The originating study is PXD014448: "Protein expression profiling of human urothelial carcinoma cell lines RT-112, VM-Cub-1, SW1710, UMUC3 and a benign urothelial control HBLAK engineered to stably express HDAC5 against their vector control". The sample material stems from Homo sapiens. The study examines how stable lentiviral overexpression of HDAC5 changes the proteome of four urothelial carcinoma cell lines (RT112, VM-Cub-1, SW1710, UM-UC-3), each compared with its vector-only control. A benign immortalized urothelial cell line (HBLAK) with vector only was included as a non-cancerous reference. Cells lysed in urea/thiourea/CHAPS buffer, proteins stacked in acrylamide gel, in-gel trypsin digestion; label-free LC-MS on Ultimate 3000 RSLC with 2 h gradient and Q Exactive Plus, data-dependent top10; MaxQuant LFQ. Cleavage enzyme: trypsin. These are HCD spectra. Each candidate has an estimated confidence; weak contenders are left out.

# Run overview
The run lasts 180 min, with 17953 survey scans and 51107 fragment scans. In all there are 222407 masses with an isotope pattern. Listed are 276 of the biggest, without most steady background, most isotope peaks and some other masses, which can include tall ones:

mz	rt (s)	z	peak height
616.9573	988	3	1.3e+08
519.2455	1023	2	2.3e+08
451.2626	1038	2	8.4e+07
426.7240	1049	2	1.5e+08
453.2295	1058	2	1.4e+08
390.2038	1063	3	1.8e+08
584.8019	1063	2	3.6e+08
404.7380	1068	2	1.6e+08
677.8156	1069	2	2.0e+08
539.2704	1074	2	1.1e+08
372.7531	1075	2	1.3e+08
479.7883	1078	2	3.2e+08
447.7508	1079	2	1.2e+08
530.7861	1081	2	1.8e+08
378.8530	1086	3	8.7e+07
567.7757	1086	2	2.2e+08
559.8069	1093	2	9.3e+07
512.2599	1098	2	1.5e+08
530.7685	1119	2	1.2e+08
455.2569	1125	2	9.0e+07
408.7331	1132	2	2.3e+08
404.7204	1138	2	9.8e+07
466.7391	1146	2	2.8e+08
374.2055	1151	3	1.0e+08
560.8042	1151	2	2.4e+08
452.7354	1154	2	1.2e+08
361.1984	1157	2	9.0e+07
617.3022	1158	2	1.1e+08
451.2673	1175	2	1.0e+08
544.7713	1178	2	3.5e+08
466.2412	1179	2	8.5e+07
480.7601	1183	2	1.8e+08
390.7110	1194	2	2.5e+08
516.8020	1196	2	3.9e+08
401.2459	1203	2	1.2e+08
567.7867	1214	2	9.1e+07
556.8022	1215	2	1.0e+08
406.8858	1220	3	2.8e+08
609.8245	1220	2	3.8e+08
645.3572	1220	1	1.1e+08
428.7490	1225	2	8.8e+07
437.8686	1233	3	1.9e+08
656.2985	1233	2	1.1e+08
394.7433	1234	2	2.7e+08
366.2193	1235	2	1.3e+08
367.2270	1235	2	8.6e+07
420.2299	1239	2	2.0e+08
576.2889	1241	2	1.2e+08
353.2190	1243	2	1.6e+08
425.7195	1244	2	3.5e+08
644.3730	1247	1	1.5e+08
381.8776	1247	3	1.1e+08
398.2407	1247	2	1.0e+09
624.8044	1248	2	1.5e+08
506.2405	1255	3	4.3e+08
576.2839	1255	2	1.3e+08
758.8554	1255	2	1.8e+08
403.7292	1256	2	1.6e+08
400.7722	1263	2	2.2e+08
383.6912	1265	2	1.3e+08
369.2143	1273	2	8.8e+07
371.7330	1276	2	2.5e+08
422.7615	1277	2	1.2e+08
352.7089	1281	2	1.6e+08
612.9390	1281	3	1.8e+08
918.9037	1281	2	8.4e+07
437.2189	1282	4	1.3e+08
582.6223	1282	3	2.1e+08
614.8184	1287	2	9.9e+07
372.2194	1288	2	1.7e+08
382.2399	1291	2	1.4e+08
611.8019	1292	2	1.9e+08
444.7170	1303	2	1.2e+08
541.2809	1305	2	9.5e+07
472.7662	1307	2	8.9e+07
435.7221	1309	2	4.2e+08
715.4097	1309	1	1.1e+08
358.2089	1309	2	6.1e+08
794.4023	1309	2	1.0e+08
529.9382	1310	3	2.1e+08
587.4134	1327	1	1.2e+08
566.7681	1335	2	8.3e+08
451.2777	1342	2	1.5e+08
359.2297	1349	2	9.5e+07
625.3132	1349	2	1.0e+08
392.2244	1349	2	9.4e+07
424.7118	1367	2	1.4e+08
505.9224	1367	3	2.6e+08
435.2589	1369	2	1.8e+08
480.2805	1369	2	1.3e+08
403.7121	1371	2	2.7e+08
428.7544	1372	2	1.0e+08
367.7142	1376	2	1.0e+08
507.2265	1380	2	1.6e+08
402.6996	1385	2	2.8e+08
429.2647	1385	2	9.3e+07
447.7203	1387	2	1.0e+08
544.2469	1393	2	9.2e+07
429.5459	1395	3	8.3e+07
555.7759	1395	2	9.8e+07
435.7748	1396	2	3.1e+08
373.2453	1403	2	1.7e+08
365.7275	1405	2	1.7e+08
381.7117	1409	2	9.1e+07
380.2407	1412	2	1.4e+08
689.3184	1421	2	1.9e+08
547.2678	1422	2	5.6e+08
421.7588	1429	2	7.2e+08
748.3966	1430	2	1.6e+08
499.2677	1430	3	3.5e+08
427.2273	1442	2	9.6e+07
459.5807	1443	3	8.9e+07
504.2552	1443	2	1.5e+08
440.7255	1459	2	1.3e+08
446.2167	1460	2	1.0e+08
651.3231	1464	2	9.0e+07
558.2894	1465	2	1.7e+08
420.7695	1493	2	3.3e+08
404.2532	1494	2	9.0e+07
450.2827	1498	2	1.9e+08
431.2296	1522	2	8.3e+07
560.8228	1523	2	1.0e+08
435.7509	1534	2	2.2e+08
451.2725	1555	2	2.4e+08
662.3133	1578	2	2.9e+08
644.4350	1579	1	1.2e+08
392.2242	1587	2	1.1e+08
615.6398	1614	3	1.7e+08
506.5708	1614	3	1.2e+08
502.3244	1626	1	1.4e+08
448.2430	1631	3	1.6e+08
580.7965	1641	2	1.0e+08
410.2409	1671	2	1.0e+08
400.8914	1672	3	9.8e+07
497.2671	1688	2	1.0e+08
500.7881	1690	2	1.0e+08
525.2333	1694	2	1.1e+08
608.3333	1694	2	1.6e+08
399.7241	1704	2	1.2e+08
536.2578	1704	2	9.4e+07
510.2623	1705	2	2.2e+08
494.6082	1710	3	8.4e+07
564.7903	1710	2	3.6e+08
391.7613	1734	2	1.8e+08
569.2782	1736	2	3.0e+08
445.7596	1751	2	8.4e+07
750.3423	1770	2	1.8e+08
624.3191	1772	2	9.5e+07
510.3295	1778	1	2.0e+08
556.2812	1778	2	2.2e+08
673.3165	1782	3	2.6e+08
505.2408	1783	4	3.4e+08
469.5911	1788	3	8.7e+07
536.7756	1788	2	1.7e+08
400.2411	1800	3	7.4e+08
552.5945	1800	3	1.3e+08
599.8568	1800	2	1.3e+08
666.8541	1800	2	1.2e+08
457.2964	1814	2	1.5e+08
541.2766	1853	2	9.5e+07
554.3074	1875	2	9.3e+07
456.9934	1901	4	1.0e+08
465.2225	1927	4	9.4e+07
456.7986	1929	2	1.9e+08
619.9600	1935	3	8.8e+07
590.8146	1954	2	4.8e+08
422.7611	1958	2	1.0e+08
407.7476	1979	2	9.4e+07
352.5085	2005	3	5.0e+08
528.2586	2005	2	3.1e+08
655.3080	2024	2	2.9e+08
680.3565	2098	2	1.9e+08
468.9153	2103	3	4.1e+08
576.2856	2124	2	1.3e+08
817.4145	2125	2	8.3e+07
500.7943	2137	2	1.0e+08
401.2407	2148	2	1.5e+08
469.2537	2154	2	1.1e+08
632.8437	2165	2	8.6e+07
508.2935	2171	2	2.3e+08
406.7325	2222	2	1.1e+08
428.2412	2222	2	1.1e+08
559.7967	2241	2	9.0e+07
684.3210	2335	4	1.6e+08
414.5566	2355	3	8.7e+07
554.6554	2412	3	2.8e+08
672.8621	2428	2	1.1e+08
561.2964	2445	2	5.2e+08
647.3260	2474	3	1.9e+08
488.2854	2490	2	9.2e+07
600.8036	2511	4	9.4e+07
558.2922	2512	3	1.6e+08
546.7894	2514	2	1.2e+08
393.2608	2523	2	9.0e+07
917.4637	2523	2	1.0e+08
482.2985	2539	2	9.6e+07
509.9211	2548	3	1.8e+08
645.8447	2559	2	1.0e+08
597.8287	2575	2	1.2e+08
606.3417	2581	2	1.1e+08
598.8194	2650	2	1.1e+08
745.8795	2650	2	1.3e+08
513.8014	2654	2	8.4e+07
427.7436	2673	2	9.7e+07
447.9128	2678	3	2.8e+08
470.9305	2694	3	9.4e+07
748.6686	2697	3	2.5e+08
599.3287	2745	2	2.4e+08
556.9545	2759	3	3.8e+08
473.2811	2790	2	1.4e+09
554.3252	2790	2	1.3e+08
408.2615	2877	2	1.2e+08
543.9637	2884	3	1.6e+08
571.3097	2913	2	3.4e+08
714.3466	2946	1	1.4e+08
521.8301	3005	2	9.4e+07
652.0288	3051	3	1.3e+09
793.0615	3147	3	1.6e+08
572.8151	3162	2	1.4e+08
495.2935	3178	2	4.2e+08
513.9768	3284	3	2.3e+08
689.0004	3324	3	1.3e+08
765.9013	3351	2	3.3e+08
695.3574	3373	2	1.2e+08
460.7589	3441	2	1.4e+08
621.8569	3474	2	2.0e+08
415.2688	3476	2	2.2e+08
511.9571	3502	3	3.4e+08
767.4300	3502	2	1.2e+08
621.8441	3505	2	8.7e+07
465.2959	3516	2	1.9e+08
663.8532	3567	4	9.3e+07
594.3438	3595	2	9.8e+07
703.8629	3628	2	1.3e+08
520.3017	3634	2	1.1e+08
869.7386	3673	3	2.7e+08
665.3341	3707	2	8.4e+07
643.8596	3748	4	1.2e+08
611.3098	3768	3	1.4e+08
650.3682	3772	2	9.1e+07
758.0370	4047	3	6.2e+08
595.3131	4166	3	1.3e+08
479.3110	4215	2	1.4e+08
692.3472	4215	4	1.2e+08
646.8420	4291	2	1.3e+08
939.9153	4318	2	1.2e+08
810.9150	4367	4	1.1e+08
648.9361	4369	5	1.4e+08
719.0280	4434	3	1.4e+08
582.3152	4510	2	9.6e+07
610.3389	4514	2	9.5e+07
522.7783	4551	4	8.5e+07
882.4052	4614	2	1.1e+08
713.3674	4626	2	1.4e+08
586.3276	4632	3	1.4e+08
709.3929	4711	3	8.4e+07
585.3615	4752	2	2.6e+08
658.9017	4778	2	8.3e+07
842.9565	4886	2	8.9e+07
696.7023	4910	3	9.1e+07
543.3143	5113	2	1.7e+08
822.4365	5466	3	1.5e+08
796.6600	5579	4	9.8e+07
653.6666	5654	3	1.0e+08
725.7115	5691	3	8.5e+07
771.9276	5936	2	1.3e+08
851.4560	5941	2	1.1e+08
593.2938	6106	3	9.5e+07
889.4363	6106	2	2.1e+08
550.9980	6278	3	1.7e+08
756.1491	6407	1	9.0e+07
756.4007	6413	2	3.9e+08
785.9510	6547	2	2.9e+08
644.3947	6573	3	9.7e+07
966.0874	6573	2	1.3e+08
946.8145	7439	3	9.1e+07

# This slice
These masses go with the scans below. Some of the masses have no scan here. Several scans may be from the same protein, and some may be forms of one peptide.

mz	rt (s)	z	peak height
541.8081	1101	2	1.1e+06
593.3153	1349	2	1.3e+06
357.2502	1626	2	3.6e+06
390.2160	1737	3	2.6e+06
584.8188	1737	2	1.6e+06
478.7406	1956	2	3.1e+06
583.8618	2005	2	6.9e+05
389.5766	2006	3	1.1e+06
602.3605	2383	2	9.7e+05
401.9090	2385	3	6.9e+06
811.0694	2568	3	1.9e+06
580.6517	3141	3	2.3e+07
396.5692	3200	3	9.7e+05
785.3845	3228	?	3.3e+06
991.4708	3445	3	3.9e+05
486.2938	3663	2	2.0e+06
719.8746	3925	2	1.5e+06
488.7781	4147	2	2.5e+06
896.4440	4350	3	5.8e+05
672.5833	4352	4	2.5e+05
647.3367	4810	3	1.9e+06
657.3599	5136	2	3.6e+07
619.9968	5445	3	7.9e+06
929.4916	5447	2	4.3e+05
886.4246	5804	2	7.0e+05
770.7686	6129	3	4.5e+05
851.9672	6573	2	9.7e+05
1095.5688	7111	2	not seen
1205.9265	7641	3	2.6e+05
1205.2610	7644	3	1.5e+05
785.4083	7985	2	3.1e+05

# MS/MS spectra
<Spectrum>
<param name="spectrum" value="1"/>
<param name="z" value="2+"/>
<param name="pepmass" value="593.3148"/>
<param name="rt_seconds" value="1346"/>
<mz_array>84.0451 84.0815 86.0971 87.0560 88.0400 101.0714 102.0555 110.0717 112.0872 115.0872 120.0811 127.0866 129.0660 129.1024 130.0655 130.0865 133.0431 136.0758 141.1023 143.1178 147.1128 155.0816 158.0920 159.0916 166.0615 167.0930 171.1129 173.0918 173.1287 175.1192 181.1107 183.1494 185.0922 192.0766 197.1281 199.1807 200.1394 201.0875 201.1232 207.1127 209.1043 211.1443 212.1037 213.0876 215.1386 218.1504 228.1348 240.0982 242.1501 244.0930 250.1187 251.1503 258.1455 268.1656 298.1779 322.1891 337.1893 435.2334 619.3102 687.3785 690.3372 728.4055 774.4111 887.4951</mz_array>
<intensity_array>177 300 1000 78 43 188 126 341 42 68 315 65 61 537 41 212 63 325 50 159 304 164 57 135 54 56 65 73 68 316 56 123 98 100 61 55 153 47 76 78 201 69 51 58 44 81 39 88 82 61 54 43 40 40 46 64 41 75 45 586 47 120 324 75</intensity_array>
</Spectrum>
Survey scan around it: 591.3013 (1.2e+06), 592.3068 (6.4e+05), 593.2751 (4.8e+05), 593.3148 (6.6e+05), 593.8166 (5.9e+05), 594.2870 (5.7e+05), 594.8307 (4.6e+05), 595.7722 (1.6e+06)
Call: GSGPLSPSIQSR, probability 90%
Source protein: Receptor-type tyrosine-protein phosphatase F (PTPRF, P10586)
Ion assignments:
* 86.10 = immonium L/I
* 687.38 = y6
* 774.41 = y7
* 175.12 = y1
* 101.07 = immonium Q
* 84.05 = immonium Q-NH3
* 887.50 = y8
* 158.09 = y1-NH3
* 298.18 = int PLS
* 112.09 = immonium R-NH3
* 268.17 = int GPL

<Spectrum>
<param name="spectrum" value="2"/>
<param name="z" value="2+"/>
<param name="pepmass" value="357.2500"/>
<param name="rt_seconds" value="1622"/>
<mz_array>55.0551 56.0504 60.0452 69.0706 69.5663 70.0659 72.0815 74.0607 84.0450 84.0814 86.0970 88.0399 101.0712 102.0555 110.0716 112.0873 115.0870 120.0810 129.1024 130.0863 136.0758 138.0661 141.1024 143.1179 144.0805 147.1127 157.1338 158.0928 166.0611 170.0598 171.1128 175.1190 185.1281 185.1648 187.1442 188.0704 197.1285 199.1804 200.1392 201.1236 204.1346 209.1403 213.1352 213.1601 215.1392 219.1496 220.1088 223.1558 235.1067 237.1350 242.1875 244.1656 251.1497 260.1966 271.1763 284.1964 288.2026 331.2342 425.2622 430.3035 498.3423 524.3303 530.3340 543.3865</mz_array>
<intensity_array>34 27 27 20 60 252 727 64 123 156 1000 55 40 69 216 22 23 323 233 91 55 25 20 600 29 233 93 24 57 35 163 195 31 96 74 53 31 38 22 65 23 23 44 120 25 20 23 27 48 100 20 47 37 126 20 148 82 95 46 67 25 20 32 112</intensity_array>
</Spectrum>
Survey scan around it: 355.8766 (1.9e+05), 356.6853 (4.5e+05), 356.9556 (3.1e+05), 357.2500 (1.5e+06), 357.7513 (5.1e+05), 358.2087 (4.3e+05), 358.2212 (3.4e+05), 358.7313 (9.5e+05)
Call: AVLVALK, probability 90%
Source protein: Valine--tRNA ligase (VARS1, P26640) (or a close relative)
Ion assignments:
* 86.10 = immonium L/I
* 72.08 = immonium V
* 143.12 = a2
* 129.10 = y1-H2O
* 147.11 = y1
* 171.11 = b2
* 84.08 = immonium K-NH3
* 284.20 = b3
* 260.20 = y2
* 213.16 = int VL
* 543.39 = y5
* 185.16 = int VL-CO
* 331.23 = y3
* 157.13 = int AL-CO
* 130.09 = y1-NH3
* 430.30 = y4
* 185.13 = int AL
* 242.19 = y2-H2O

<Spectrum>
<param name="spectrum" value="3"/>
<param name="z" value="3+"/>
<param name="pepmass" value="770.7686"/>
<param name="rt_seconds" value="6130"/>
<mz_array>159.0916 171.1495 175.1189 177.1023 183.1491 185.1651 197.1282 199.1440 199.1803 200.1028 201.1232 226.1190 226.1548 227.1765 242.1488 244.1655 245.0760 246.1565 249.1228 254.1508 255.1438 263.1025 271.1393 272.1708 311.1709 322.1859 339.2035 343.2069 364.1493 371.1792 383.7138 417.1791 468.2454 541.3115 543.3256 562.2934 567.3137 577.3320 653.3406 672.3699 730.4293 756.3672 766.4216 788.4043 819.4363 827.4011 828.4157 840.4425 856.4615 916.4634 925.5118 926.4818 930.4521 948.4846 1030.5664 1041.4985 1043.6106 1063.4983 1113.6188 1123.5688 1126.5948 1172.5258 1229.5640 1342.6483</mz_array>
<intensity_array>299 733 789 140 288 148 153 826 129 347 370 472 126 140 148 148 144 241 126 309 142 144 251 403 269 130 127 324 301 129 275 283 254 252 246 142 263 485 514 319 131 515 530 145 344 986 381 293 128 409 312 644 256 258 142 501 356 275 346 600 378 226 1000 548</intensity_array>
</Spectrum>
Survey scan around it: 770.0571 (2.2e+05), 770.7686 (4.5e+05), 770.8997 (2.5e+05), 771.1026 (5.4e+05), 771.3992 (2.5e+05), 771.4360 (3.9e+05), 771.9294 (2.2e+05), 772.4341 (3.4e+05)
Call: RPEAAQLLEDVQAALKPFSVK, probability 60%
Source protein: Cysteine--tRNA ligase, cytoplasmic (CARS1, P49589), if the peptide is right
Ion assignments:
* 1123.57 = b10
* 766.42 = b7
* 653.34 = b6
* 577.33 = y5
* 383.71 = b7^2
* 562.29 = b10^2

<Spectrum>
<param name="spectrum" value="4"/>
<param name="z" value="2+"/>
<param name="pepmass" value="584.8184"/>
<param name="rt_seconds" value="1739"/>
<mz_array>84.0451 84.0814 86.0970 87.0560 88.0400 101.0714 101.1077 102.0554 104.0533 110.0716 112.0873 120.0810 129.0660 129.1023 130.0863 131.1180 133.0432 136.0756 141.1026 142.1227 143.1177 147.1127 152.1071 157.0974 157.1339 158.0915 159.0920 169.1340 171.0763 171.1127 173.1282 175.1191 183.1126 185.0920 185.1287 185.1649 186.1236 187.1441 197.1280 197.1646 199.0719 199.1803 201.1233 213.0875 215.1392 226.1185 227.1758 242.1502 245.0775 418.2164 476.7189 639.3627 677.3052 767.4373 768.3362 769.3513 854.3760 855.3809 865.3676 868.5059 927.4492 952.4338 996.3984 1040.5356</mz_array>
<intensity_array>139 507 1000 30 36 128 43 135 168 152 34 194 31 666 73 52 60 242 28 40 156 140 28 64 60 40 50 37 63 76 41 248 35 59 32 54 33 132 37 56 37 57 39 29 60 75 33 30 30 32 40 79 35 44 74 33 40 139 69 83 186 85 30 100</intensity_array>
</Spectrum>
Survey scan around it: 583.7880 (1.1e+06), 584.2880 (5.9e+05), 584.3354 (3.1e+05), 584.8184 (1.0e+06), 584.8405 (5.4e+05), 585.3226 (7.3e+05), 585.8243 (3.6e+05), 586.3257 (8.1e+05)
Call: KLC[+57.0215]QGLFFR, probability 99%
Source protein: Hypoxia up-regulated protein 1 (HYOU1, Q9Y4L1)
Ion assignments:
* 86.10 = immonium L/I
* 84.08 = immonium K-NH3
* 175.12 = y1
* 120.08 = immonium F
* 927.45 = y7
* 84.05 = immonium Q-NH3
* 101.07 = immonium Q
* 1040.54 = y8
* 639.36 = y5
* 133.04 = immonium C(cam)
* 101.11 = a1
* 158.09 = y1-NH3
* 112.09 = immonium R-NH3

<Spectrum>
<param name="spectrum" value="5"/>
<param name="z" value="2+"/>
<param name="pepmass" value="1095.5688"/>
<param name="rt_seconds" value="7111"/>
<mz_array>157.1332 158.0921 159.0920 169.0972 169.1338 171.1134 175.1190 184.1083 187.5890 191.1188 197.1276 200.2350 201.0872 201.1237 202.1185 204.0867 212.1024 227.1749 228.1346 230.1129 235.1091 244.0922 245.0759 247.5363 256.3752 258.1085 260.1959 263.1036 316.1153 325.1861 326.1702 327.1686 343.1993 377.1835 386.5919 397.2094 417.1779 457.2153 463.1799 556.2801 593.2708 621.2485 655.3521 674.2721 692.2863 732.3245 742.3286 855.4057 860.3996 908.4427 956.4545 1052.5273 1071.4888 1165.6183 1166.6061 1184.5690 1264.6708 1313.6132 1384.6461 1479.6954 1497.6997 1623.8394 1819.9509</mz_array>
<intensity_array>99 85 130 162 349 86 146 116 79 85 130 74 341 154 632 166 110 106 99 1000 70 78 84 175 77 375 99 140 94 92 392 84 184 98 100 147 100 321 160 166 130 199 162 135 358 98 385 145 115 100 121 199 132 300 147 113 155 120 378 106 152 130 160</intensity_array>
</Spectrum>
Call: AEGIPVEMVVIGDDSAFTVLK, probability 90%
Source protein: Triokinase/FMN cyclase (TKFC, Q3LXA3)
Ion assignments:
* 230.11 = a3
* 326.17 = int PVE
* 258.11 = b3
* 201.09 = b2
* 457.22 = int PVEM
* 1165.62 = y11
* 1052.53 = y10
* 556.28 = int PVEMV
* 655.35 = int PVEMVV
* 1819.95 = y17
* 1264.67 = y12
* 397.21 = int EGIP
* 1623.84 = y15
* 908.44 = b9-H2O
* 260.20 = y2

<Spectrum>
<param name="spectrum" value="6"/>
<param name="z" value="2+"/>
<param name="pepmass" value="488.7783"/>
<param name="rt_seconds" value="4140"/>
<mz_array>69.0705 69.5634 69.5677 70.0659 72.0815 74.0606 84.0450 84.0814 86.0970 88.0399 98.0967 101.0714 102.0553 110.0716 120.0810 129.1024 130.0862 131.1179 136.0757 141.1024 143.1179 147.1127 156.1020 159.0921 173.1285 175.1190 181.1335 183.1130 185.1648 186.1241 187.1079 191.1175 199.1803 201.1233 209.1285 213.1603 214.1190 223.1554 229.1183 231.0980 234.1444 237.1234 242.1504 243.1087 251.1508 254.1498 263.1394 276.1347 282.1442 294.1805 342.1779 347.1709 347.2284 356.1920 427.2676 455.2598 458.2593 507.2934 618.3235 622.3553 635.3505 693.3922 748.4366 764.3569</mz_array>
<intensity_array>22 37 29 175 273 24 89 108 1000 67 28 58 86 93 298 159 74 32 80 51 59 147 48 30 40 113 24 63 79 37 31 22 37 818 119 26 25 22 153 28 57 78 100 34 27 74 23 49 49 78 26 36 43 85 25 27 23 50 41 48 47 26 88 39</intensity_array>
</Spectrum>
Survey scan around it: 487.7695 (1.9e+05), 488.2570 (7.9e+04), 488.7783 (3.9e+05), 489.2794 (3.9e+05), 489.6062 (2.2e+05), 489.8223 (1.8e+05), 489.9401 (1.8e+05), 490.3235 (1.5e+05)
Call: DILQNVFK, probability 99%
Source protein: ATP-dependent DNA helicase Q1 (RECQL, P46063)
Ion assignments:
* 86.10 = immonium L/I
* 201.12 = a2
* 120.08 = immonium F
* 72.08 = immonium V
* 129.10 = y1-H2O
* 229.12 = b2
* 147.11 = y1
* 84.08 = immonium K-NH3
* 242.15 = int LQ
* 84.05 = immonium Q-NH3
* 748.44 = y6
* 356.19 = int LQN
* 294.18 = y2
* 254.15 = y4^2
* 130.09 = y1-NH3
* 88.04 = a1
* 101.07 = immonium Q
* 507.29 = y4
* 635.35 = y5
* 618.32 = y5-NH3
* 186.12 = int NV-CO
* 243.11 = int QN
* 455.26 = int LQNV
* 342.18 = int QNV
* 214.12 = int NV

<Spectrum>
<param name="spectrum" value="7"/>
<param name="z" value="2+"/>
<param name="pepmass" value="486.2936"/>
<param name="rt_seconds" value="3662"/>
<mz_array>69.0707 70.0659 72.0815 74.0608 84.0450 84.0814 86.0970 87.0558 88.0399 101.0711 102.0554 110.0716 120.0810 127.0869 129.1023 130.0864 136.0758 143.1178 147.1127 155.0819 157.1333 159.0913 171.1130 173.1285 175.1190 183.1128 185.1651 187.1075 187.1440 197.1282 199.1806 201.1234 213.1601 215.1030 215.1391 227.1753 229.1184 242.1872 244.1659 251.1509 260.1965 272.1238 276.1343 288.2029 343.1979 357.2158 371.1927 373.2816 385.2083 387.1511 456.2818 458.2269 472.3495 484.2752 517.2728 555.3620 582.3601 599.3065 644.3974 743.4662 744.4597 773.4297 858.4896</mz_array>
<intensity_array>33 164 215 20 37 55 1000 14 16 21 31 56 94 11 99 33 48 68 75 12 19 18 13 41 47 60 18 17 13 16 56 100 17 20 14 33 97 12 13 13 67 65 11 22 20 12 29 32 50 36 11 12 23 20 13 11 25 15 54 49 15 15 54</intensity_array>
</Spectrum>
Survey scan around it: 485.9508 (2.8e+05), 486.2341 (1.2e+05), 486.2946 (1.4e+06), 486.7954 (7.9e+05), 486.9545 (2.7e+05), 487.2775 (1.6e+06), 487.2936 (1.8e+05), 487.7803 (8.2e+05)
Call: IDVGDVILK, probability 99%
Source protein: Tyrosine-protein phosphatase non-receptor type 13 (PTPN13, Q12923)
Ion assignments:
* 86.10 = immonium L/I
* 72.08 = immonium V
* 201.12 = a2
* 129.10 = y1-H2O
* 229.12 = b2
* 147.11 = y1
* 260.20 = y2
* 272.12 = int DVG
* 199.18 = int IL-CO
* 84.08 = immonium K-NH3
* 858.49 = y8
* 644.40 = y6
* 385.21 = b4
* 743.47 = y7
* 387.15 = int DVGD
* 227.18 = int IL
* 130.09 = y1-NH3
* 373.28 = y3
* 371.19 = int VGDV
* 472.35 = y4
* 215.10 = int DV
* 185.17 = int VI-CO
* 187.11 = int DV-CO
* 213.16 = int VI
* 88.04 = immonium D
* 599.31 = b6
* 357.22 = a4
* 242.19 = y2-H2O

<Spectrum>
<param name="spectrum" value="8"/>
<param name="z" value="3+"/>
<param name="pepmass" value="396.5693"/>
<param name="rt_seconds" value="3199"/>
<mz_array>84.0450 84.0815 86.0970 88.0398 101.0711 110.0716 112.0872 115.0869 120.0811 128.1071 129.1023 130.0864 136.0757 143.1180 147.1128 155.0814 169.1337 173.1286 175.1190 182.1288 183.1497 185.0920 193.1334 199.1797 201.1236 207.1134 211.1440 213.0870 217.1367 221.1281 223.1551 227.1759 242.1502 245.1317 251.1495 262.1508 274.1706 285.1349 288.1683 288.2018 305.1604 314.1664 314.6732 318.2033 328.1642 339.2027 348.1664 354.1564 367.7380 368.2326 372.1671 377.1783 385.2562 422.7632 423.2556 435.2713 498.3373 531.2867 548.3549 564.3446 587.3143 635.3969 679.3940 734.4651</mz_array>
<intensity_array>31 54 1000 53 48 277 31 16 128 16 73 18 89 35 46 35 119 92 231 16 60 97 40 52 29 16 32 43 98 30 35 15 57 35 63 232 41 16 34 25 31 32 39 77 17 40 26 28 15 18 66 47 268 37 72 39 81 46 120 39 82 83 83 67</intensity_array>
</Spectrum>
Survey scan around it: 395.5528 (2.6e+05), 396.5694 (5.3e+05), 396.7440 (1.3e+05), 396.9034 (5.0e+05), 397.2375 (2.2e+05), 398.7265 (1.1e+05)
Call: DPLQVHLPLR, probability 99%
Source protein: Calcium uniporter protein, mitochondrial (MCU, Q8NE86)
Ion assignments:
* 86.10 = immonium L/I
* 110.07 = immonium H
* 385.26 = y3
* 175.12 = y1
* 185.09 = a2
* 635.40 = y5
* 498.34 = y4
* 318.20 = y5^2
* 423.26 = y7-NH3^2
* 734.47 = y6
* 251.15 = int HL
* 183.15 = int PL-CO
* 242.15 = int LQ
* 88.04 = a1
* 101.07 = immonium Q
* 213.09 = b2
* 339.20 = int PLQ
* 193.13 = y3^2
* 223.16 = int HL-CO
* 211.14 = int PL
* 84.05 = immonium Q-NH3
* 112.09 = immonium R-NH3
* 288.20 = y2
* 368.23 = y3-NH3
* 367.74 = y6^2

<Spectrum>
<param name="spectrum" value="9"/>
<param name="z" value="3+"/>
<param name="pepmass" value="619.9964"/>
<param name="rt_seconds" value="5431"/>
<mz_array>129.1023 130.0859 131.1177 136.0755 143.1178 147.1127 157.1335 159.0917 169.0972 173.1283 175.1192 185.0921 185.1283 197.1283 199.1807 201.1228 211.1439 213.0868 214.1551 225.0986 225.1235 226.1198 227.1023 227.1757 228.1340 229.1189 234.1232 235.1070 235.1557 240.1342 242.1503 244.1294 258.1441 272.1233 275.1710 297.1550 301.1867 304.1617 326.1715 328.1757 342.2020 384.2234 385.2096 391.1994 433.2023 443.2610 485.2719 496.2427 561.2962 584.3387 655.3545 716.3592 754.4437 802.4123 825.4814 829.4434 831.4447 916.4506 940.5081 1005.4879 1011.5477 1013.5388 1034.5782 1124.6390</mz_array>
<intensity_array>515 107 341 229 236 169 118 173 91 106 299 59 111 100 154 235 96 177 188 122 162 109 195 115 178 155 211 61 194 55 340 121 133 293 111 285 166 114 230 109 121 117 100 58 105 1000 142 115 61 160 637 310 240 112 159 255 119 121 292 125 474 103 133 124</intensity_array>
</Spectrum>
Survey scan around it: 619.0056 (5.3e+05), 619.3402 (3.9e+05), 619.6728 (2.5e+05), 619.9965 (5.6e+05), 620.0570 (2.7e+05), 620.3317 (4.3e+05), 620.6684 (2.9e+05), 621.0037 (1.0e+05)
Call: DKFPEVIINFPDPAQK, probability 99%
Source protein: Vigilin (HDLBP, Q00341)
Ion assignments:
* 443.26 = y4
* 129.10 = y1-H2O
* 716.36 = b6
* 297.16 = int PAQ
* 829.44 = b7
* 326.17 = int PEV
* 227.10 = b2-NH3
* 147.11 = y1
* 258.14 = y2-NH3
* 244.13 = b2
* 916.45 = y8
* 342.20 = int EVI
* 802.41 = y7
* 275.17 = y2
* 226.12 = b2-H2O
* 328.18 = y6^2
* 130.09 = y1-NH3
* 391.20 = b3

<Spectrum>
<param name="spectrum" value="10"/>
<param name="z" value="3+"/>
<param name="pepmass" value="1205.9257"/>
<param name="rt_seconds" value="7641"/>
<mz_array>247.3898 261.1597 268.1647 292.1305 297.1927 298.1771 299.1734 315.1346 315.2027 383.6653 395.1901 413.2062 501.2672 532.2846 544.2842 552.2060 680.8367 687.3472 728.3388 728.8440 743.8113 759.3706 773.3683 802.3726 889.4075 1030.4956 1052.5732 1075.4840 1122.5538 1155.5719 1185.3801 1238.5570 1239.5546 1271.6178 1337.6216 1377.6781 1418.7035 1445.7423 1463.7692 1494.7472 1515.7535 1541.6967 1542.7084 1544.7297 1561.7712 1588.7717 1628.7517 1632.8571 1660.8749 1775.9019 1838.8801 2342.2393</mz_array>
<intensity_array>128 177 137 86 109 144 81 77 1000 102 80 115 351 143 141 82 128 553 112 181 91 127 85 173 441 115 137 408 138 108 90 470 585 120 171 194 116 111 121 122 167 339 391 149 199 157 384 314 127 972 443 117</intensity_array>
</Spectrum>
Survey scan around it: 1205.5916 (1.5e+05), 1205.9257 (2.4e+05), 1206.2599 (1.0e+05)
Call: FLFNSDLREPASIAVDPLSGFVYWSDWGEPAK isolated at M+2, probability 99%
Source protein: Very low-density lipoprotein receptor (VLDLR, P98155)
Ion assignments:
* 315.20 = y3
* 1775.90 = b16
* 1239.55 = y10 13C
* 687.35 = y6
* 1238.56 = y10
* 1838.88 = y16
* 889.41 = y8
* 1075.48 = y9
* 1542.71 = y13 13C
* 1628.75 = y14
* 501.27 = y5
* 1541.70 = y13
* 1377.68 = b12
* 261.16 = b2
* 802.37 = y7
* 1337.62 = y11
* 298.18 = y3-NH3
* 1122.55 = b9
* 680.84 = b12-NH3^2
* 1660.87 = b15
* 413.21 = int DPLS
* 1445.74 = y26^2
* 297.19 = y3-H2O
* 292.13 = int SGF
* 552.21 = int YWSD

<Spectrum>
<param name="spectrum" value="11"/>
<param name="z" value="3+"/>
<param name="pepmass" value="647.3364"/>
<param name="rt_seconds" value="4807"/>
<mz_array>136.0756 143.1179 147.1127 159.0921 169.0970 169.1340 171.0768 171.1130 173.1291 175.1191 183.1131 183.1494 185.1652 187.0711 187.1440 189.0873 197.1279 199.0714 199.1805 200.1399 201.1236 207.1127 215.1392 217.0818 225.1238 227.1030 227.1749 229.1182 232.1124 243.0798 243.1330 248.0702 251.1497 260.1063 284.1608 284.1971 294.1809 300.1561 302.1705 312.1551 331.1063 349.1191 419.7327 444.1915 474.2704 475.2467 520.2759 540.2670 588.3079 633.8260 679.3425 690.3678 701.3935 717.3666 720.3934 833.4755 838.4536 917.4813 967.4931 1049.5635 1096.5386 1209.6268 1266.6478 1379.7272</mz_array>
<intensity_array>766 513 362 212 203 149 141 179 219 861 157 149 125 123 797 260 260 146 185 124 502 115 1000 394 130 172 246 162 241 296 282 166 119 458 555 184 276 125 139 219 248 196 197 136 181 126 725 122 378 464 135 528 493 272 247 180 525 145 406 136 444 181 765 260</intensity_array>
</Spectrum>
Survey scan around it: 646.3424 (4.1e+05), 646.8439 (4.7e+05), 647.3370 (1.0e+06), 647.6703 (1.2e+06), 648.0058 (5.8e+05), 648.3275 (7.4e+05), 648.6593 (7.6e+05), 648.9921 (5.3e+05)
Call: VC[+57.0215]STLLGLEEHLNALDR, probability 99%
Source protein: Triokinase/FMN cyclase (TKFC, Q3LXA3)
Ion assignments:
* 175.12 = y1
* 1266.65 = y11
* 284.16 = int STL-H2O
* 690.37 = y12^2
* 838.45 = y7
* 701.39 = y6
* 633.83 = y11^2
* 260.11 = b2
* 1096.54 = y9
* 967.49 = y8
* 588.31 = y5
* 1379.73 = y12
* 331.11 = int C[+57.0215]ST-H2O
* 232.11 = a2
* 419.73 = y7^2
* 349.12 = int C[+57.0215]ST
* 284.20 = int LLG
* 1209.63 = y10
* 474.27 = y4
* 302.17 = int STL
* 475.25 = y8-H2O^2
* 300.16 = int GLE

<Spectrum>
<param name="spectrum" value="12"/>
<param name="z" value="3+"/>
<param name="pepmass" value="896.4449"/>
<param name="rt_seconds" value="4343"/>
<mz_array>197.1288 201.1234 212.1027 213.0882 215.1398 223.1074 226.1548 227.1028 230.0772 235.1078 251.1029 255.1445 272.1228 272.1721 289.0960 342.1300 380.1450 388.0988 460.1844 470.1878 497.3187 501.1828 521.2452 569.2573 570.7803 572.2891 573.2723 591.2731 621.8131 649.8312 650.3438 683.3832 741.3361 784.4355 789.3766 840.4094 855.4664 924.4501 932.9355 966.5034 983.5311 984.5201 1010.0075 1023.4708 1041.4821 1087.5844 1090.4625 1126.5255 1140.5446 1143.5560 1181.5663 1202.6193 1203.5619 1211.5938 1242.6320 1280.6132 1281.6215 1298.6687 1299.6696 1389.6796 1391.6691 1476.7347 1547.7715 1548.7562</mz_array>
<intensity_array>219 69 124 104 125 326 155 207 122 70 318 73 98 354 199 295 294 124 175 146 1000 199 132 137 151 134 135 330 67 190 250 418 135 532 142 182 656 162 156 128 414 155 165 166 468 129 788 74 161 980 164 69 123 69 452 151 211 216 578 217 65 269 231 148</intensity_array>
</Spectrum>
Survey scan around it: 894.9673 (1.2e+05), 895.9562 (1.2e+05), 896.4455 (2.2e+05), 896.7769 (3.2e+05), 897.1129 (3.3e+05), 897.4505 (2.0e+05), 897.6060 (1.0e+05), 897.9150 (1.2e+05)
Call: VPEDQTGLSGGVASFVC[+57.0215]QATGEPKPR, probability 98%
Source protein: Receptor-type tyrosine-protein phosphatase F (PTPRF, P10586)
Ion assignments:
* 497.32 = y4
* 1143.56 = y10
* 855.47 = y8
* 784.44 = y7
* 1041.48 = b11
* 1242.63 = y11
* 683.38 = y6
* 983.53 = y9
* 272.17 = y2
* 342.13 = int PED
* 1476.73 = y13
* 1547.77 = y14
* 197.13 = b2
* 1389.68 = y12
* 1281.62 = b14-H2O 13C
* 227.10 = int PE
* 289.10 = int C[+57.0215]Q
* 840.41 = b8
* 1023.47 = b11-H2O
* 1181.57 = y23^2
* 924.45 = y18^2
* 1140.54 = b12
* 226.15 = int PK
* 1280.61 = b14-H2O
* 470.19 = int PEDQ
* 569.26 = b5
* 572.29 = y10^2
* 966.50 = y9-NH3
* 1126.53 = y10-NH3
* 255.14 = y2-NH3
* 235.11 = int SF
* 201.12 = int LS
* 1211.59 = b13
* 621.81 = y11^2

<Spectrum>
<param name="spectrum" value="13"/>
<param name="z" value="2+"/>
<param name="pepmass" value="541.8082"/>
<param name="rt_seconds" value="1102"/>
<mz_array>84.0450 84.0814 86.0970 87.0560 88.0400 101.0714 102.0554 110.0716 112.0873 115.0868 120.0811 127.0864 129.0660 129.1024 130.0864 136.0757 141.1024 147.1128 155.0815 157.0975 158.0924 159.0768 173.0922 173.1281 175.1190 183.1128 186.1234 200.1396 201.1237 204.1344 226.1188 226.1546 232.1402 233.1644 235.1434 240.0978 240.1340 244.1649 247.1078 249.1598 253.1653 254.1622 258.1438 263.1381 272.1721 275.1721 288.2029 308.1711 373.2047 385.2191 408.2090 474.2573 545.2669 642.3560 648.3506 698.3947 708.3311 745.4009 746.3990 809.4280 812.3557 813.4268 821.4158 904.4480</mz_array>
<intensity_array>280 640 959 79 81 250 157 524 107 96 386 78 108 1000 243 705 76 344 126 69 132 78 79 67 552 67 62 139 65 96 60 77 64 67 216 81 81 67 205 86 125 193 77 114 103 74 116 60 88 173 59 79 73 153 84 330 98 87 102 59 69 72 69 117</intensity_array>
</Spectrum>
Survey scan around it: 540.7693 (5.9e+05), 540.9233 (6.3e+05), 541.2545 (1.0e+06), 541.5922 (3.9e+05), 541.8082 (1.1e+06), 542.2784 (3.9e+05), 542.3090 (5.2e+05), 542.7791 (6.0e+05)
Call: LRDPAQQVR, probability 99%
Source protein: Condensin complex subunit 1 (NCAPD2, Q15021)
Ion assignments:
* 86.10 = immonium L/I
* 175.12 = y1
* 698.39 = y6
* 84.05 = immonium Q-NH3
* 101.07 = immonium Q
* 385.22 = b3
* 158.09 = y1-NH3
* 253.17 = b2-NH3
* 112.09 = immonium R-NH3
* 88.04 = immonium D
* 813.43 = y7
* 809.43 = b7

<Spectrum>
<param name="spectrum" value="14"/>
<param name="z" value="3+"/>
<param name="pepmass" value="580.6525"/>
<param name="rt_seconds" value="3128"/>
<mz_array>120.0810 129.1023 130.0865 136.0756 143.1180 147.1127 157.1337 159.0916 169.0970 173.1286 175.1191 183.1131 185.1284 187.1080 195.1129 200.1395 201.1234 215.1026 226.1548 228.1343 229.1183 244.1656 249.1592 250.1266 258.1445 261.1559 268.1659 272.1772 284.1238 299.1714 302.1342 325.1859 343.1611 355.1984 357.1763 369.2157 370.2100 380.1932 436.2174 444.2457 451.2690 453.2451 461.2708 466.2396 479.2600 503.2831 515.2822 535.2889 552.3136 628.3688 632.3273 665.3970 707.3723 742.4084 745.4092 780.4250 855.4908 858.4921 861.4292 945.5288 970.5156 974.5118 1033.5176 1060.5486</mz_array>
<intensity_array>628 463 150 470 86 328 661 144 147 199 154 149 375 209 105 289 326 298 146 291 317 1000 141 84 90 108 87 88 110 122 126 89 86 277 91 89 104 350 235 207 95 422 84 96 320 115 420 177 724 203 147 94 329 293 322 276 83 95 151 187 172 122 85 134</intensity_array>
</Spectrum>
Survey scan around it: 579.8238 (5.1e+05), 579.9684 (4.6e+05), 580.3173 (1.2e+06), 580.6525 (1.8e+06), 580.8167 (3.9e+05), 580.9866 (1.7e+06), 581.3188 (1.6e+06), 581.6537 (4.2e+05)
Call: NLLPNIESPVTRQ[+0.9840]EK isolated at M+1, probability 15%; or NLLPNIESPVTRQEK isolated at M+2, probability 10%; or N[+0.9840]LLPNIESPVTRQEK isolated at M+1, probability 10%; or NLLPN[+0.9840]IESPVTRQEK isolated at M+1, probability 5%
Source protein: 26S proteasome regulatory subunit 6A (PSMC3, P17980), if the peptide is right
Ion assignments (first sequence):
* 552.31 = b5
* 129.10 = y1-H2O
* 147.11 = y1
* 228.13 = b2
* 200.14 = a2
* 535.29 = b5-NH3
* 130.09 = y1-NH3
* 1060.55 = b10-NH3
* 665.40 = b6
* 258.14 = y2-H2O

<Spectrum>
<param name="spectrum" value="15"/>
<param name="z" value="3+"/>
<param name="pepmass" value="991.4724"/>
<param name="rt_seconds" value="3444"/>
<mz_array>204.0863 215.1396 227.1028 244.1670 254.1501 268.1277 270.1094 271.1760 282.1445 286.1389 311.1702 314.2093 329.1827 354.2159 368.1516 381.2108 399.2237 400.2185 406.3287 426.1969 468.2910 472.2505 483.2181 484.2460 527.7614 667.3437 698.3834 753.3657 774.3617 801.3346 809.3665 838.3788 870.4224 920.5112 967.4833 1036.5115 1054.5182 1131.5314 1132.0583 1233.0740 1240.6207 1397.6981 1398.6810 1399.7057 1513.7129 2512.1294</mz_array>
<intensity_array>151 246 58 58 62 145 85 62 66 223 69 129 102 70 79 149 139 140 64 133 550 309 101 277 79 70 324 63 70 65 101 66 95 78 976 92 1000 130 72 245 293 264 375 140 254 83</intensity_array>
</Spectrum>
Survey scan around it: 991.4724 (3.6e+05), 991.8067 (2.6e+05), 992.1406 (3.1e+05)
Call: RDTPTESSC[+57.0215]AVAAIGTLEGSPPDEPTSPK isolated at M+2, probability 60%
Source protein: [F-actin]-monooxygenase MICAL2 (MICAL2, O94851), if the peptide is right
Ion assignments:
* 1054.52 = y10
* 967.48 = y9
* 1398.68 = y28-H2O^2
* 484.25 = y9^2
* 870.42 = y8
* 1036.51 = y10-H2O
* 527.76 = y10^2
* 244.17 = y2

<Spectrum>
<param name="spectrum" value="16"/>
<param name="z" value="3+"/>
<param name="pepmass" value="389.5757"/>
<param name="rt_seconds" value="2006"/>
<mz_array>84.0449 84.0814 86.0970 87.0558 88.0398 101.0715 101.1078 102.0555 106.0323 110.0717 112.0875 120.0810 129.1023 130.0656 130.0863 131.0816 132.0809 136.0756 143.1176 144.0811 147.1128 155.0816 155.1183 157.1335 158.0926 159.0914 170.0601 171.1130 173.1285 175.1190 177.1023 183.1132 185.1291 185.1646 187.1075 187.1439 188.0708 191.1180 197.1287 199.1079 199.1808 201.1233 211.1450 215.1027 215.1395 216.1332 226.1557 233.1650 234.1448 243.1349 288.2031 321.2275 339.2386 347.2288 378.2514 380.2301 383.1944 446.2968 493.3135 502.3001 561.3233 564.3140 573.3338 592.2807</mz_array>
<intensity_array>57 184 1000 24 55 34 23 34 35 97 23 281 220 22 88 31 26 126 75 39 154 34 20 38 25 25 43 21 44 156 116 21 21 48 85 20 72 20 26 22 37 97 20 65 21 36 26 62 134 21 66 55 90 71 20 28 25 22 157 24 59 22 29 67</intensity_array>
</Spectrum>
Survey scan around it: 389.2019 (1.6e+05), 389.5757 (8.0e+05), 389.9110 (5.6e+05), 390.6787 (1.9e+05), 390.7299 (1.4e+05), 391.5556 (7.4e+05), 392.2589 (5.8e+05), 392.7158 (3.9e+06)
Call: KPIPGIDVLSK, probability 99%
Source protein: Tyrosine-protein phosphatase non-receptor type 13 (PTPN13, Q12923)
Ion assignments:
* 86.10 = immonium L/I
* 129.10 = y1-H2O
* 84.08 = immonium K-NH3
* 493.31 = b5
* 147.11 = y1
* 234.14 = y2
* 201.12 = int LS
* 339.24 = b3
* 130.09 = y1-NH3
* 187.11 = int DV-CO
* 143.12 = int GI-CO
* 347.23 = y3
* 215.10 = int DV
* 561.32 = y5
* 88.04 = immonium D
* 321.23 = b3-H2O
* 173.13 = int LS-CO
* 216.13 = y2-H2O
* 155.08 = int PG
* 226.16 = b2
* 383.19 = int PGID
* 502.30 = b10-NH3^2
* 101.11 = a1
* 446.30 = y4
* 183.11 = int LS-H2O
* 171.11 = int GI
* 215.14 = y4-NH3^2
* 211.15 = int PI

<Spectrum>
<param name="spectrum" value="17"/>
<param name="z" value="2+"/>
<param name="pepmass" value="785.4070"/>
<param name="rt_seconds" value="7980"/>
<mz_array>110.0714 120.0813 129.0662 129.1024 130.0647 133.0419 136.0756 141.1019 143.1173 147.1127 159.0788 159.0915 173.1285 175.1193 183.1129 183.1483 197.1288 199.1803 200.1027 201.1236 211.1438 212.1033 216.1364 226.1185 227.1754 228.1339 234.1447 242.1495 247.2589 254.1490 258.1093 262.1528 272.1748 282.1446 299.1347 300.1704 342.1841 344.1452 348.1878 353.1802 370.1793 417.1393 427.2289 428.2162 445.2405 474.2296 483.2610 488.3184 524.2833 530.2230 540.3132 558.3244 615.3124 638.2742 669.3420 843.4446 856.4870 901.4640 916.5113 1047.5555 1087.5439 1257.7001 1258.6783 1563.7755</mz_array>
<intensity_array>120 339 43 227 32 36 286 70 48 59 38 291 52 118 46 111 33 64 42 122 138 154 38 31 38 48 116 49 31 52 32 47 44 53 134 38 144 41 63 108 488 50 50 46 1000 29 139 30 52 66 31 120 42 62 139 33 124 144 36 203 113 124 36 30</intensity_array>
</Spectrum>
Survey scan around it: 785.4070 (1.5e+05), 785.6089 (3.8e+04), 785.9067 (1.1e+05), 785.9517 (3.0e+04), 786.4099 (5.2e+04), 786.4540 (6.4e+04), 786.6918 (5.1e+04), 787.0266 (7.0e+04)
Call: C[+39.9949]LILWDDILPNSK, probability 70%
Source protein: Anaphase-promoting complex subunit 1 (ANAPC1, Q9H1A4), if the peptide is right
Ion assignments:
* 445.24 = y4
* 370.18 = b3
* 159.09 = immonium W
* 129.10 = y1-H2O
* 212.10 = int PN
* 342.18 = a3
* 901.46 = y8
* 669.34 = b5
* 483.26 = b4
* 211.14 = int LP
* 299.13 = int PNS
* 558.32 = y5
* 234.14 = y2
* 1087.54 = y9
* 183.15 = int LP-CO
* 530.22 = int LWDD
* 199.18 = int LI-CO
* 348.19 = y3
* 147.11 = y1
* 417.14 = int WDD
* 427.23 = y4-H2O
* 428.22 = y4-NH3
* 272.17 = int LW-CO
* 344.15 = int DDI
* 227.18 = int LI
* 216.14 = y2-H2O
* 300.17 = int LW
* 540.31 = y5-H2O

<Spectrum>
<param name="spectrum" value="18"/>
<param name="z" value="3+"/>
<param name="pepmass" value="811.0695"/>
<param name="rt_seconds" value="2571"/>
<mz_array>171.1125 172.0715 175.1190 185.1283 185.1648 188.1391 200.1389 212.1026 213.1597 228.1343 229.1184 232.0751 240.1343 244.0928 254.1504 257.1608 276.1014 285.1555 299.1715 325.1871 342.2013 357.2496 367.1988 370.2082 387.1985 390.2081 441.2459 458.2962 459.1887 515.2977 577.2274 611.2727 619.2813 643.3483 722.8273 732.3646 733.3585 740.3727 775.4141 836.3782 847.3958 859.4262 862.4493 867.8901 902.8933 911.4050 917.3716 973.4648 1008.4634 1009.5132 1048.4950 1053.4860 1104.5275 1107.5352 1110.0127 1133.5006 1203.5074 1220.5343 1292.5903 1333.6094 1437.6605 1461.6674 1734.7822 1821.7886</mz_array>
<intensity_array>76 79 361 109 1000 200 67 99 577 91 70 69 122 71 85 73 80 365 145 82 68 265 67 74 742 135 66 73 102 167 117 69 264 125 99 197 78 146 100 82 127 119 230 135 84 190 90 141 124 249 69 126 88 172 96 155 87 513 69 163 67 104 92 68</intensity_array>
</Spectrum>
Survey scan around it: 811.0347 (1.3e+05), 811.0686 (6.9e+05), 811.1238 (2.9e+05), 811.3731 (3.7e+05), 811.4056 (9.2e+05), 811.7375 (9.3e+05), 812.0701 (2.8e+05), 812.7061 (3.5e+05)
Call: LVLGNLSGTDQLSC[+57.0215]NSEQKPDR, probability 99%
Source protein: Tyrosine-protein phosphatase non-receptor type 13 (PTPN13, Q12923)
Ion assignments:
* 185.16 = a2
* 387.20 = y3
* 213.16 = b2
* 1220.53 = y10
* 285.16 = int LGN
* 175.12 = y1
* 911.41 = y16^2
* 515.30 = y4
* 1333.61 = y11
* 1133.50 = y9
* 973.46 = y8
* 867.89 = y15^2
* 1053.49 = y19^2
* 643.35 = y5
* 859.43 = y7
* 1461.67 = y12
* 722.83 = y12-NH3^2
* 1110.01 = y20^2
* 1734.78 = y15
* 228.13 = int NL
* 1203.51 = y10-NH3
* 902.89 = y16-NH3^2
* 172.07 = int GN
* 171.11 = int LG
* 257.16 = int QK
* 244.09 = int DQ
* 1821.79 = y16
* 200.14 = int NL-CO

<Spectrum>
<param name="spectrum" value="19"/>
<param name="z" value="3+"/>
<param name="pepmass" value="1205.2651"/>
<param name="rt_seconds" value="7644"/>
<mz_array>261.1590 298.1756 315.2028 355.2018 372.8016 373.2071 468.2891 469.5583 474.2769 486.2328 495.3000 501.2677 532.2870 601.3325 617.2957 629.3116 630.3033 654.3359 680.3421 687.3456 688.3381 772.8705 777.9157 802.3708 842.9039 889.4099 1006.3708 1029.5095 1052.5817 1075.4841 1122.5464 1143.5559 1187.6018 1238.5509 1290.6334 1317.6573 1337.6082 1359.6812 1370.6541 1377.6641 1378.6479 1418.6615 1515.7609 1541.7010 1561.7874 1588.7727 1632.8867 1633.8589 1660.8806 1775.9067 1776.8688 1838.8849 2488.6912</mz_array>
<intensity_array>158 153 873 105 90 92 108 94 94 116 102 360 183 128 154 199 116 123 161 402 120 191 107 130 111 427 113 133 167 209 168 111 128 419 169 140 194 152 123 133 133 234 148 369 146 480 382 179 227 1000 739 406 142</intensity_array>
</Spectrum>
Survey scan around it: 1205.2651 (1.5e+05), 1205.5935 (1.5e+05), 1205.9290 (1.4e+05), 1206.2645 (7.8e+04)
Call: FLFNSDLREPASIAVDPLSGFVYWSDWGEPAK, probability 99%
Source protein: Very low-density lipoprotein receptor (VLDLR, P98155)
Ion assignments:
* 1775.91 = b16
* 315.20 = y3
* 889.41 = y8
* 1238.55 = y10
* 1838.88 = y16
* 687.35 = y6
* 1541.70 = y13
* 501.27 = y5
* 1660.88 = b15
* 1075.48 = y9
* 1337.61 = y11
* 1290.63 = b11
* 1122.55 = b9
* 680.34 = b12-H2O^2
* 261.16 = b2
* 298.18 = y3-NH3
* 1359.68 = b12-H2O
* 1561.79 = b14
* 1377.66 = b12
* 802.37 = y7
* 601.33 = int PLSGFV

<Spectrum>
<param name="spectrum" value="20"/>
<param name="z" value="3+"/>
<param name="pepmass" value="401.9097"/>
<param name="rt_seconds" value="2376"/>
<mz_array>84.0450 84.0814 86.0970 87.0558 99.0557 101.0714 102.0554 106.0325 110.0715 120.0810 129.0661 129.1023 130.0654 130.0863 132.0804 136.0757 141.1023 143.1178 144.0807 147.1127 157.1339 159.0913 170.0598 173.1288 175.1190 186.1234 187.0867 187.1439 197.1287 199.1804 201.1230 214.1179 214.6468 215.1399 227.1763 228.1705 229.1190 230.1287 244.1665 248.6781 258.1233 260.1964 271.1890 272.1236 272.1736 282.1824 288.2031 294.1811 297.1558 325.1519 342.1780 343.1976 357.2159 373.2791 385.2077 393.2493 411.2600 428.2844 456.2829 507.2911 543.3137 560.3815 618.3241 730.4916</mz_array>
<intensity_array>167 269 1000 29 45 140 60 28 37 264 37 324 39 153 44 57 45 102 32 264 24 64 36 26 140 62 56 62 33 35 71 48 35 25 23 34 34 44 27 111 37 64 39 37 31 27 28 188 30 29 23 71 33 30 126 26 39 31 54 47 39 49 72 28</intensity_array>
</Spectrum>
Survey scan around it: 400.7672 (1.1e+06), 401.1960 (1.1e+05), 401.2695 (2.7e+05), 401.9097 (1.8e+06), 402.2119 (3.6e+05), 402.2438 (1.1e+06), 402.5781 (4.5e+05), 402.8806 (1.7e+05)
Relative to scan 6, this peptide measures about 227.17 Da heavier. The peaks in common include that scan's y1, y2 and y4. Moved by the same mass: scan 6's b2 to 456.28 (b4 here).
Call: VKDILQNVFK, probability 99%
Source protein: ATP-dependent DNA helicase Q1 (RECQL, P46063)
Ion assignments:
* 86.10 = immonium L/I
* 129.10 = y1-H2O
* 84.08 = immonium K-NH3
* 120.08 = immonium F
* 147.11 = y1
* 294.18 = y2
* 84.05 = immonium Q-NH3
* 130.09 = y1-NH3
* 101.07 = immonium Q
* 618.32 = y5-NH3
* 343.20 = b3
* 201.12 = int DI-CO
* 186.12 = int NV-CO
* 456.28 = b4
* 214.12 = int NV
* 507.29 = y4
* 199.18 = int IL-CO
* 229.12 = int DI
* 228.17 = b2
* 197.13 = y3^2
* 357.22 = int KDI
* 428.28 = a4
* 87.06 = immonium N
* 393.25 = y3
* 227.18 = int IL
* 342.18 = int QNV

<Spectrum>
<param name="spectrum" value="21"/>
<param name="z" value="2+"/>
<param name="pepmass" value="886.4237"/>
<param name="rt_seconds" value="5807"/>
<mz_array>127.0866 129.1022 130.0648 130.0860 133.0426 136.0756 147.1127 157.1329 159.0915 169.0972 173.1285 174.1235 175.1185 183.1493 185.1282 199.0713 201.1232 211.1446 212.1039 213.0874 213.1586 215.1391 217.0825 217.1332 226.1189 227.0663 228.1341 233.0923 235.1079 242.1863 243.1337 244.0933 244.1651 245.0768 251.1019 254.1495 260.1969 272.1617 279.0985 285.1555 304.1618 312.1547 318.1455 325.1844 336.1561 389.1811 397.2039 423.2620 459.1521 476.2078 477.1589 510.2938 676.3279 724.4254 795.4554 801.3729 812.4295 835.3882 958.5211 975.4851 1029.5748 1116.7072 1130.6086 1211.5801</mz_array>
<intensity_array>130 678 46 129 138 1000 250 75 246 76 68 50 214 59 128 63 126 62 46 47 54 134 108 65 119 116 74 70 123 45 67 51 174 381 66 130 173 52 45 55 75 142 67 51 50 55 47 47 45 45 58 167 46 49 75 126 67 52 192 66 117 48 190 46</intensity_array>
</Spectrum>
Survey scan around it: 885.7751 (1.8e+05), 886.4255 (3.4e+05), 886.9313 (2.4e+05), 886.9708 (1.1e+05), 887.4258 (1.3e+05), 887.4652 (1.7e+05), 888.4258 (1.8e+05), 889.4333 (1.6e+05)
Call: EDYSFTAYATISYLK, probability 99%
Source protein: ATP-dependent DNA helicase Q1 (RECQL, P46063)
Ion assignments:
* 136.08 = immonium Y
* 129.10 = y1-H2O
* 245.08 = b2
* 147.11 = y1
* 958.52 = y8
* 1130.61 = y10
* 260.20 = y2
* 510.29 = y4
* 130.09 = y1-NH3
* 1029.57 = y9
* 227.07 = b2-H2O
* 217.08 = a2
* 795.46 = y7
* 318.15 = int SFT-H2O
* 477.16 = b4-H2O
* 336.16 = int SFT
* 724.43 = y6
* 423.26 = y3
* 242.19 = y2-H2O

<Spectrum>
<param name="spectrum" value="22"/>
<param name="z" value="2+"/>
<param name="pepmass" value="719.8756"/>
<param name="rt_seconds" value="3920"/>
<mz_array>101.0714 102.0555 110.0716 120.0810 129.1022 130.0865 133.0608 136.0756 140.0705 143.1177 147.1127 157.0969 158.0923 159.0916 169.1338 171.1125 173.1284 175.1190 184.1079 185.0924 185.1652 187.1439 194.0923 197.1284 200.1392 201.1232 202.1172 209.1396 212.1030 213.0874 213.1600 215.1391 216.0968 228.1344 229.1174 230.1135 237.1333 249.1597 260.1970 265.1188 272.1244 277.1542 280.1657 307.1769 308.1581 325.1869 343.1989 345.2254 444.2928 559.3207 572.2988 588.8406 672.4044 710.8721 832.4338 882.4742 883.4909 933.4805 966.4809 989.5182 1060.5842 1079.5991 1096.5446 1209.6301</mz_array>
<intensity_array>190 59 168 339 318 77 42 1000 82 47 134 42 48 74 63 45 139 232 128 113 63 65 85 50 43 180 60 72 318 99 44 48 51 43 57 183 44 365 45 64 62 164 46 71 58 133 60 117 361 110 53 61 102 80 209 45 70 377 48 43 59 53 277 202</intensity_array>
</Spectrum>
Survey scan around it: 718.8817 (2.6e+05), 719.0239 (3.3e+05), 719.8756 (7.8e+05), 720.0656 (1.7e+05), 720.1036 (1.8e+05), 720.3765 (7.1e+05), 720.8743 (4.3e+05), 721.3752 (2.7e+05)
Call: QTLYTC[+57.0215]LDVGLR, probability 99%
Source protein: Valine--tRNA ligase (VARS1, P26640)
Ion assignments:
* 136.08 = immonium Y
* 933.48 = y8
* 249.16 = int LY-CO
* 444.29 = y4
* 129.10 = int VG-CO
* 212.10 = b2-H2O
* 1096.54 = y9
* 175.12 = y1
* 832.43 = y7
* 1209.63 = y10
* 101.07 = a1
* 230.11 = b2
* 201.12 = int LD-CO
* 277.15 = int LY
* 325.19 = b3-H2O
* 345.23 = y3
* 559.32 = y5
* 672.40 = y6
* 213.09 = b2-NH3
* 710.87 = parent-H2O^2
* 187.14 = int TL-CO
* 265.12 = int YT
* 272.12 = int DVG
* 202.12 = a2
* 343.20 = b3
* 229.12 = int LD
* 197.13 = int TL-H2O
* 158.09 = y1-NH3
* 215.14 = int TL
* 143.12 = int GL-CO
* 171.11 = int GL
* 157.10 = int VG

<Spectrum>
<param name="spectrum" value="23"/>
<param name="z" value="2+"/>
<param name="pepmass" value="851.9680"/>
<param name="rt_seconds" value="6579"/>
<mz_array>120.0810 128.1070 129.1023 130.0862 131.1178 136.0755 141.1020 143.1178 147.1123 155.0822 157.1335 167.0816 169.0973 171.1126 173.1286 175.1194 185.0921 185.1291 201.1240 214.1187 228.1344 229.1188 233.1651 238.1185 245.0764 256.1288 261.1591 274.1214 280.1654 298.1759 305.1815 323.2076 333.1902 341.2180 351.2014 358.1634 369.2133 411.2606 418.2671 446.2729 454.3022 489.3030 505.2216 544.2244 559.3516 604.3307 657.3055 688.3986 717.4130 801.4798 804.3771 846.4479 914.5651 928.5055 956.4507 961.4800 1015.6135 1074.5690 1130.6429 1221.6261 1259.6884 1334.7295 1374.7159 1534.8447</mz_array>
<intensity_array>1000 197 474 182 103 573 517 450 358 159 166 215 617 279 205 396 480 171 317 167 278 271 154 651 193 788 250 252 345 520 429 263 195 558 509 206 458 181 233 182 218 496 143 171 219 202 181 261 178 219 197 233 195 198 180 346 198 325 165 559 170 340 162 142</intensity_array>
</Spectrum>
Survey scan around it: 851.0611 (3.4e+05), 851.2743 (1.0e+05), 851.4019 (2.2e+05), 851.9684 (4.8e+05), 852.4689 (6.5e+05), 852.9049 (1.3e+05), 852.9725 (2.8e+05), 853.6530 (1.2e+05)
Call: APSIIFIDELDAIGTK, probability 99%
Source protein: 26S proteasome regulatory subunit 6A (PSMC3, P17980)
Ion assignments:
* 120.08 = immonium F
* 256.13 = b3
* 238.12 = b3-H2O
* 169.10 = b2
* 1221.63 = y11
* 341.22 = a4
* 298.18 = int PSI
* 141.10 = a2
* 351.20 = b4-H2O
* 489.30 = y5
* 185.09 = int PS
* 129.10 = y1-H2O
* 369.21 = b4
* 305.18 = y3
* 147.11 = y1
* 961.48 = y9
* 280.17 = int PSI-H2O
* 1334.73 = y12
* 1074.57 = y10
* 201.12 = int SI
* 228.13 = a3
* 229.12 = int ID
* 261.16 = int IF
* 846.45 = y8
* 418.27 = y4
* 167.08 = int PS-H2O
* 358.16 = int IDE
* 173.13 = int SI-CO
* 604.33 = y6
* 245.08 = int DE
* 130.09 = y1-NH3
* 411.26 = int PSII
* 717.41 = y7
* 185.13 = int AI
* 157.13 = int AI-CO
* 233.17 = int IF-CO
* 1534.84 = y14
Likely co-fragmented peptide: GLGTDEDTLIEILASR/2 at m/z 851.95, with b2 171.11, y1 175.12, y3 333.19, y4 446.27, y6 688.40, y7 801.48, y8 914.57, y9 1015.61, y10 1130.64, y11 1259.69, y12 1374.72

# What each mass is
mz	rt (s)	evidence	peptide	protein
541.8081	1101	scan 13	LRDPAQQVR	NCAPD2
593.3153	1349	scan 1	GSGPLSPSIQSR	PTPRF
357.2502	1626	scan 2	AVLVALK	VARS1 (or a close relative)
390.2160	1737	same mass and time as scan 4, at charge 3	KLC[+57.0215]QGLFFR	HYOU1
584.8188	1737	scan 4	KLC[+57.0215]QGLFFR	HYOU1
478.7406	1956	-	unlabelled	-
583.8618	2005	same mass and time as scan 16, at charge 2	KPIPGIDVLSK	PTPN13
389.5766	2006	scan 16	KPIPGIDVLSK	PTPN13
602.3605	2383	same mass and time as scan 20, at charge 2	VKDILQNVFK	RECQL
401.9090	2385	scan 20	VKDILQNVFK	RECQL
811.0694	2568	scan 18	LVLGNLSGTDQLSC[+57.0215]NSEQKPDR	PTPN13
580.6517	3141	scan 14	NLLPNIESPVTRQ[+0.9840]EK isolated at M+1 (only a guess)	PSMC3, if the peptide is right
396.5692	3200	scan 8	DPLQVHLPLR	MCU
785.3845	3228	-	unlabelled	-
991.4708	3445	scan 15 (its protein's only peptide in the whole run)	RDTPTESSC[+57.0215]AVAAIGTLEGSPPDEPTSPK isolated at M+2 (uncertain)	MICAL2, if the peptide is right (rests on one peptide)
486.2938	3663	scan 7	IDVGDVILK	PTPN13
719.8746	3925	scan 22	QTLYTC[+57.0215]LDVGLR	VARS1
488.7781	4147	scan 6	DILQNVFK	RECQL
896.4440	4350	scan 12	VPEDQTGLSGGVASFVC[+57.0215]QATGEPKPR	PTPRF
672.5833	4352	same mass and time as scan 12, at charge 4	VPEDQTGLSGGVASFVC[+57.0215]QATGEPKPR	PTPRF
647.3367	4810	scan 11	VC[+57.0215]STLLGLEEHLNALDR	TKFC
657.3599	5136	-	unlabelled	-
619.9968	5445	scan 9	DKFPEVIINFPDPAQK	HDLBP
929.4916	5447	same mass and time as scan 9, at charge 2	DKFPEVIINFPDPAQK	HDLBP
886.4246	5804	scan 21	EDYSFTAYATISYLK	RECQL
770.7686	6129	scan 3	RPEAAQLLEDVQAALKPFSVK (uncertain)	CARS1, if the peptide is right
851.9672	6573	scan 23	APSIIFIDELDAIGTK	PSMC3
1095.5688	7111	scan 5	AEGIPVEMVVIGDDSAFTVLK	TKFC
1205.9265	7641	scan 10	FLFNSDLREPASIAVDPLSGFVYWSDWGEPAK isolated at M+2	VLDLR
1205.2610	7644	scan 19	FLFNSDLREPASIAVDPLSGFVYWSDWGEPAK	VLDLR
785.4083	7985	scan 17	C[+39.9949]LILWDDILPNSK (uncertain)	ANAPC1, if the peptide is right

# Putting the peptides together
- Scans 1 and 12: 2 peptides of Receptor-type tyrosine-protein phosphatase F (PTPRF, P10586). These scans cover residues 38-63 and 995-1006 of its 1907 residues.
- Scans 2 and 22: 2 peptides of Valine--tRNA ligase (VARS1, P26640). These scans cover residues 639-645 and 1047-1058 of its 1264 residues. 1 of the peptides could also come from a close relative.
- Scans 5 and 11: 2 peptides of Triokinase/FMN cyclase (TKFC, Q3LXA3). These scans cover residues 127-147 and 381-397 of its 575 residues.
- Scans 6, 20 and 21: 3 peptides of ATP-dependent DNA helicase Q1 (RECQL, P46063). These scans cover residues 79-88 and 557-571 of its 649 residues.
- Scans 7, 16 and 18: 3 peptides of Tyrosine-protein phosphatase non-receptor type 13 (PTPN13, Q12923). These scans cover residues 175-196, 285-295 and 1548-1556 of its 2485 residues.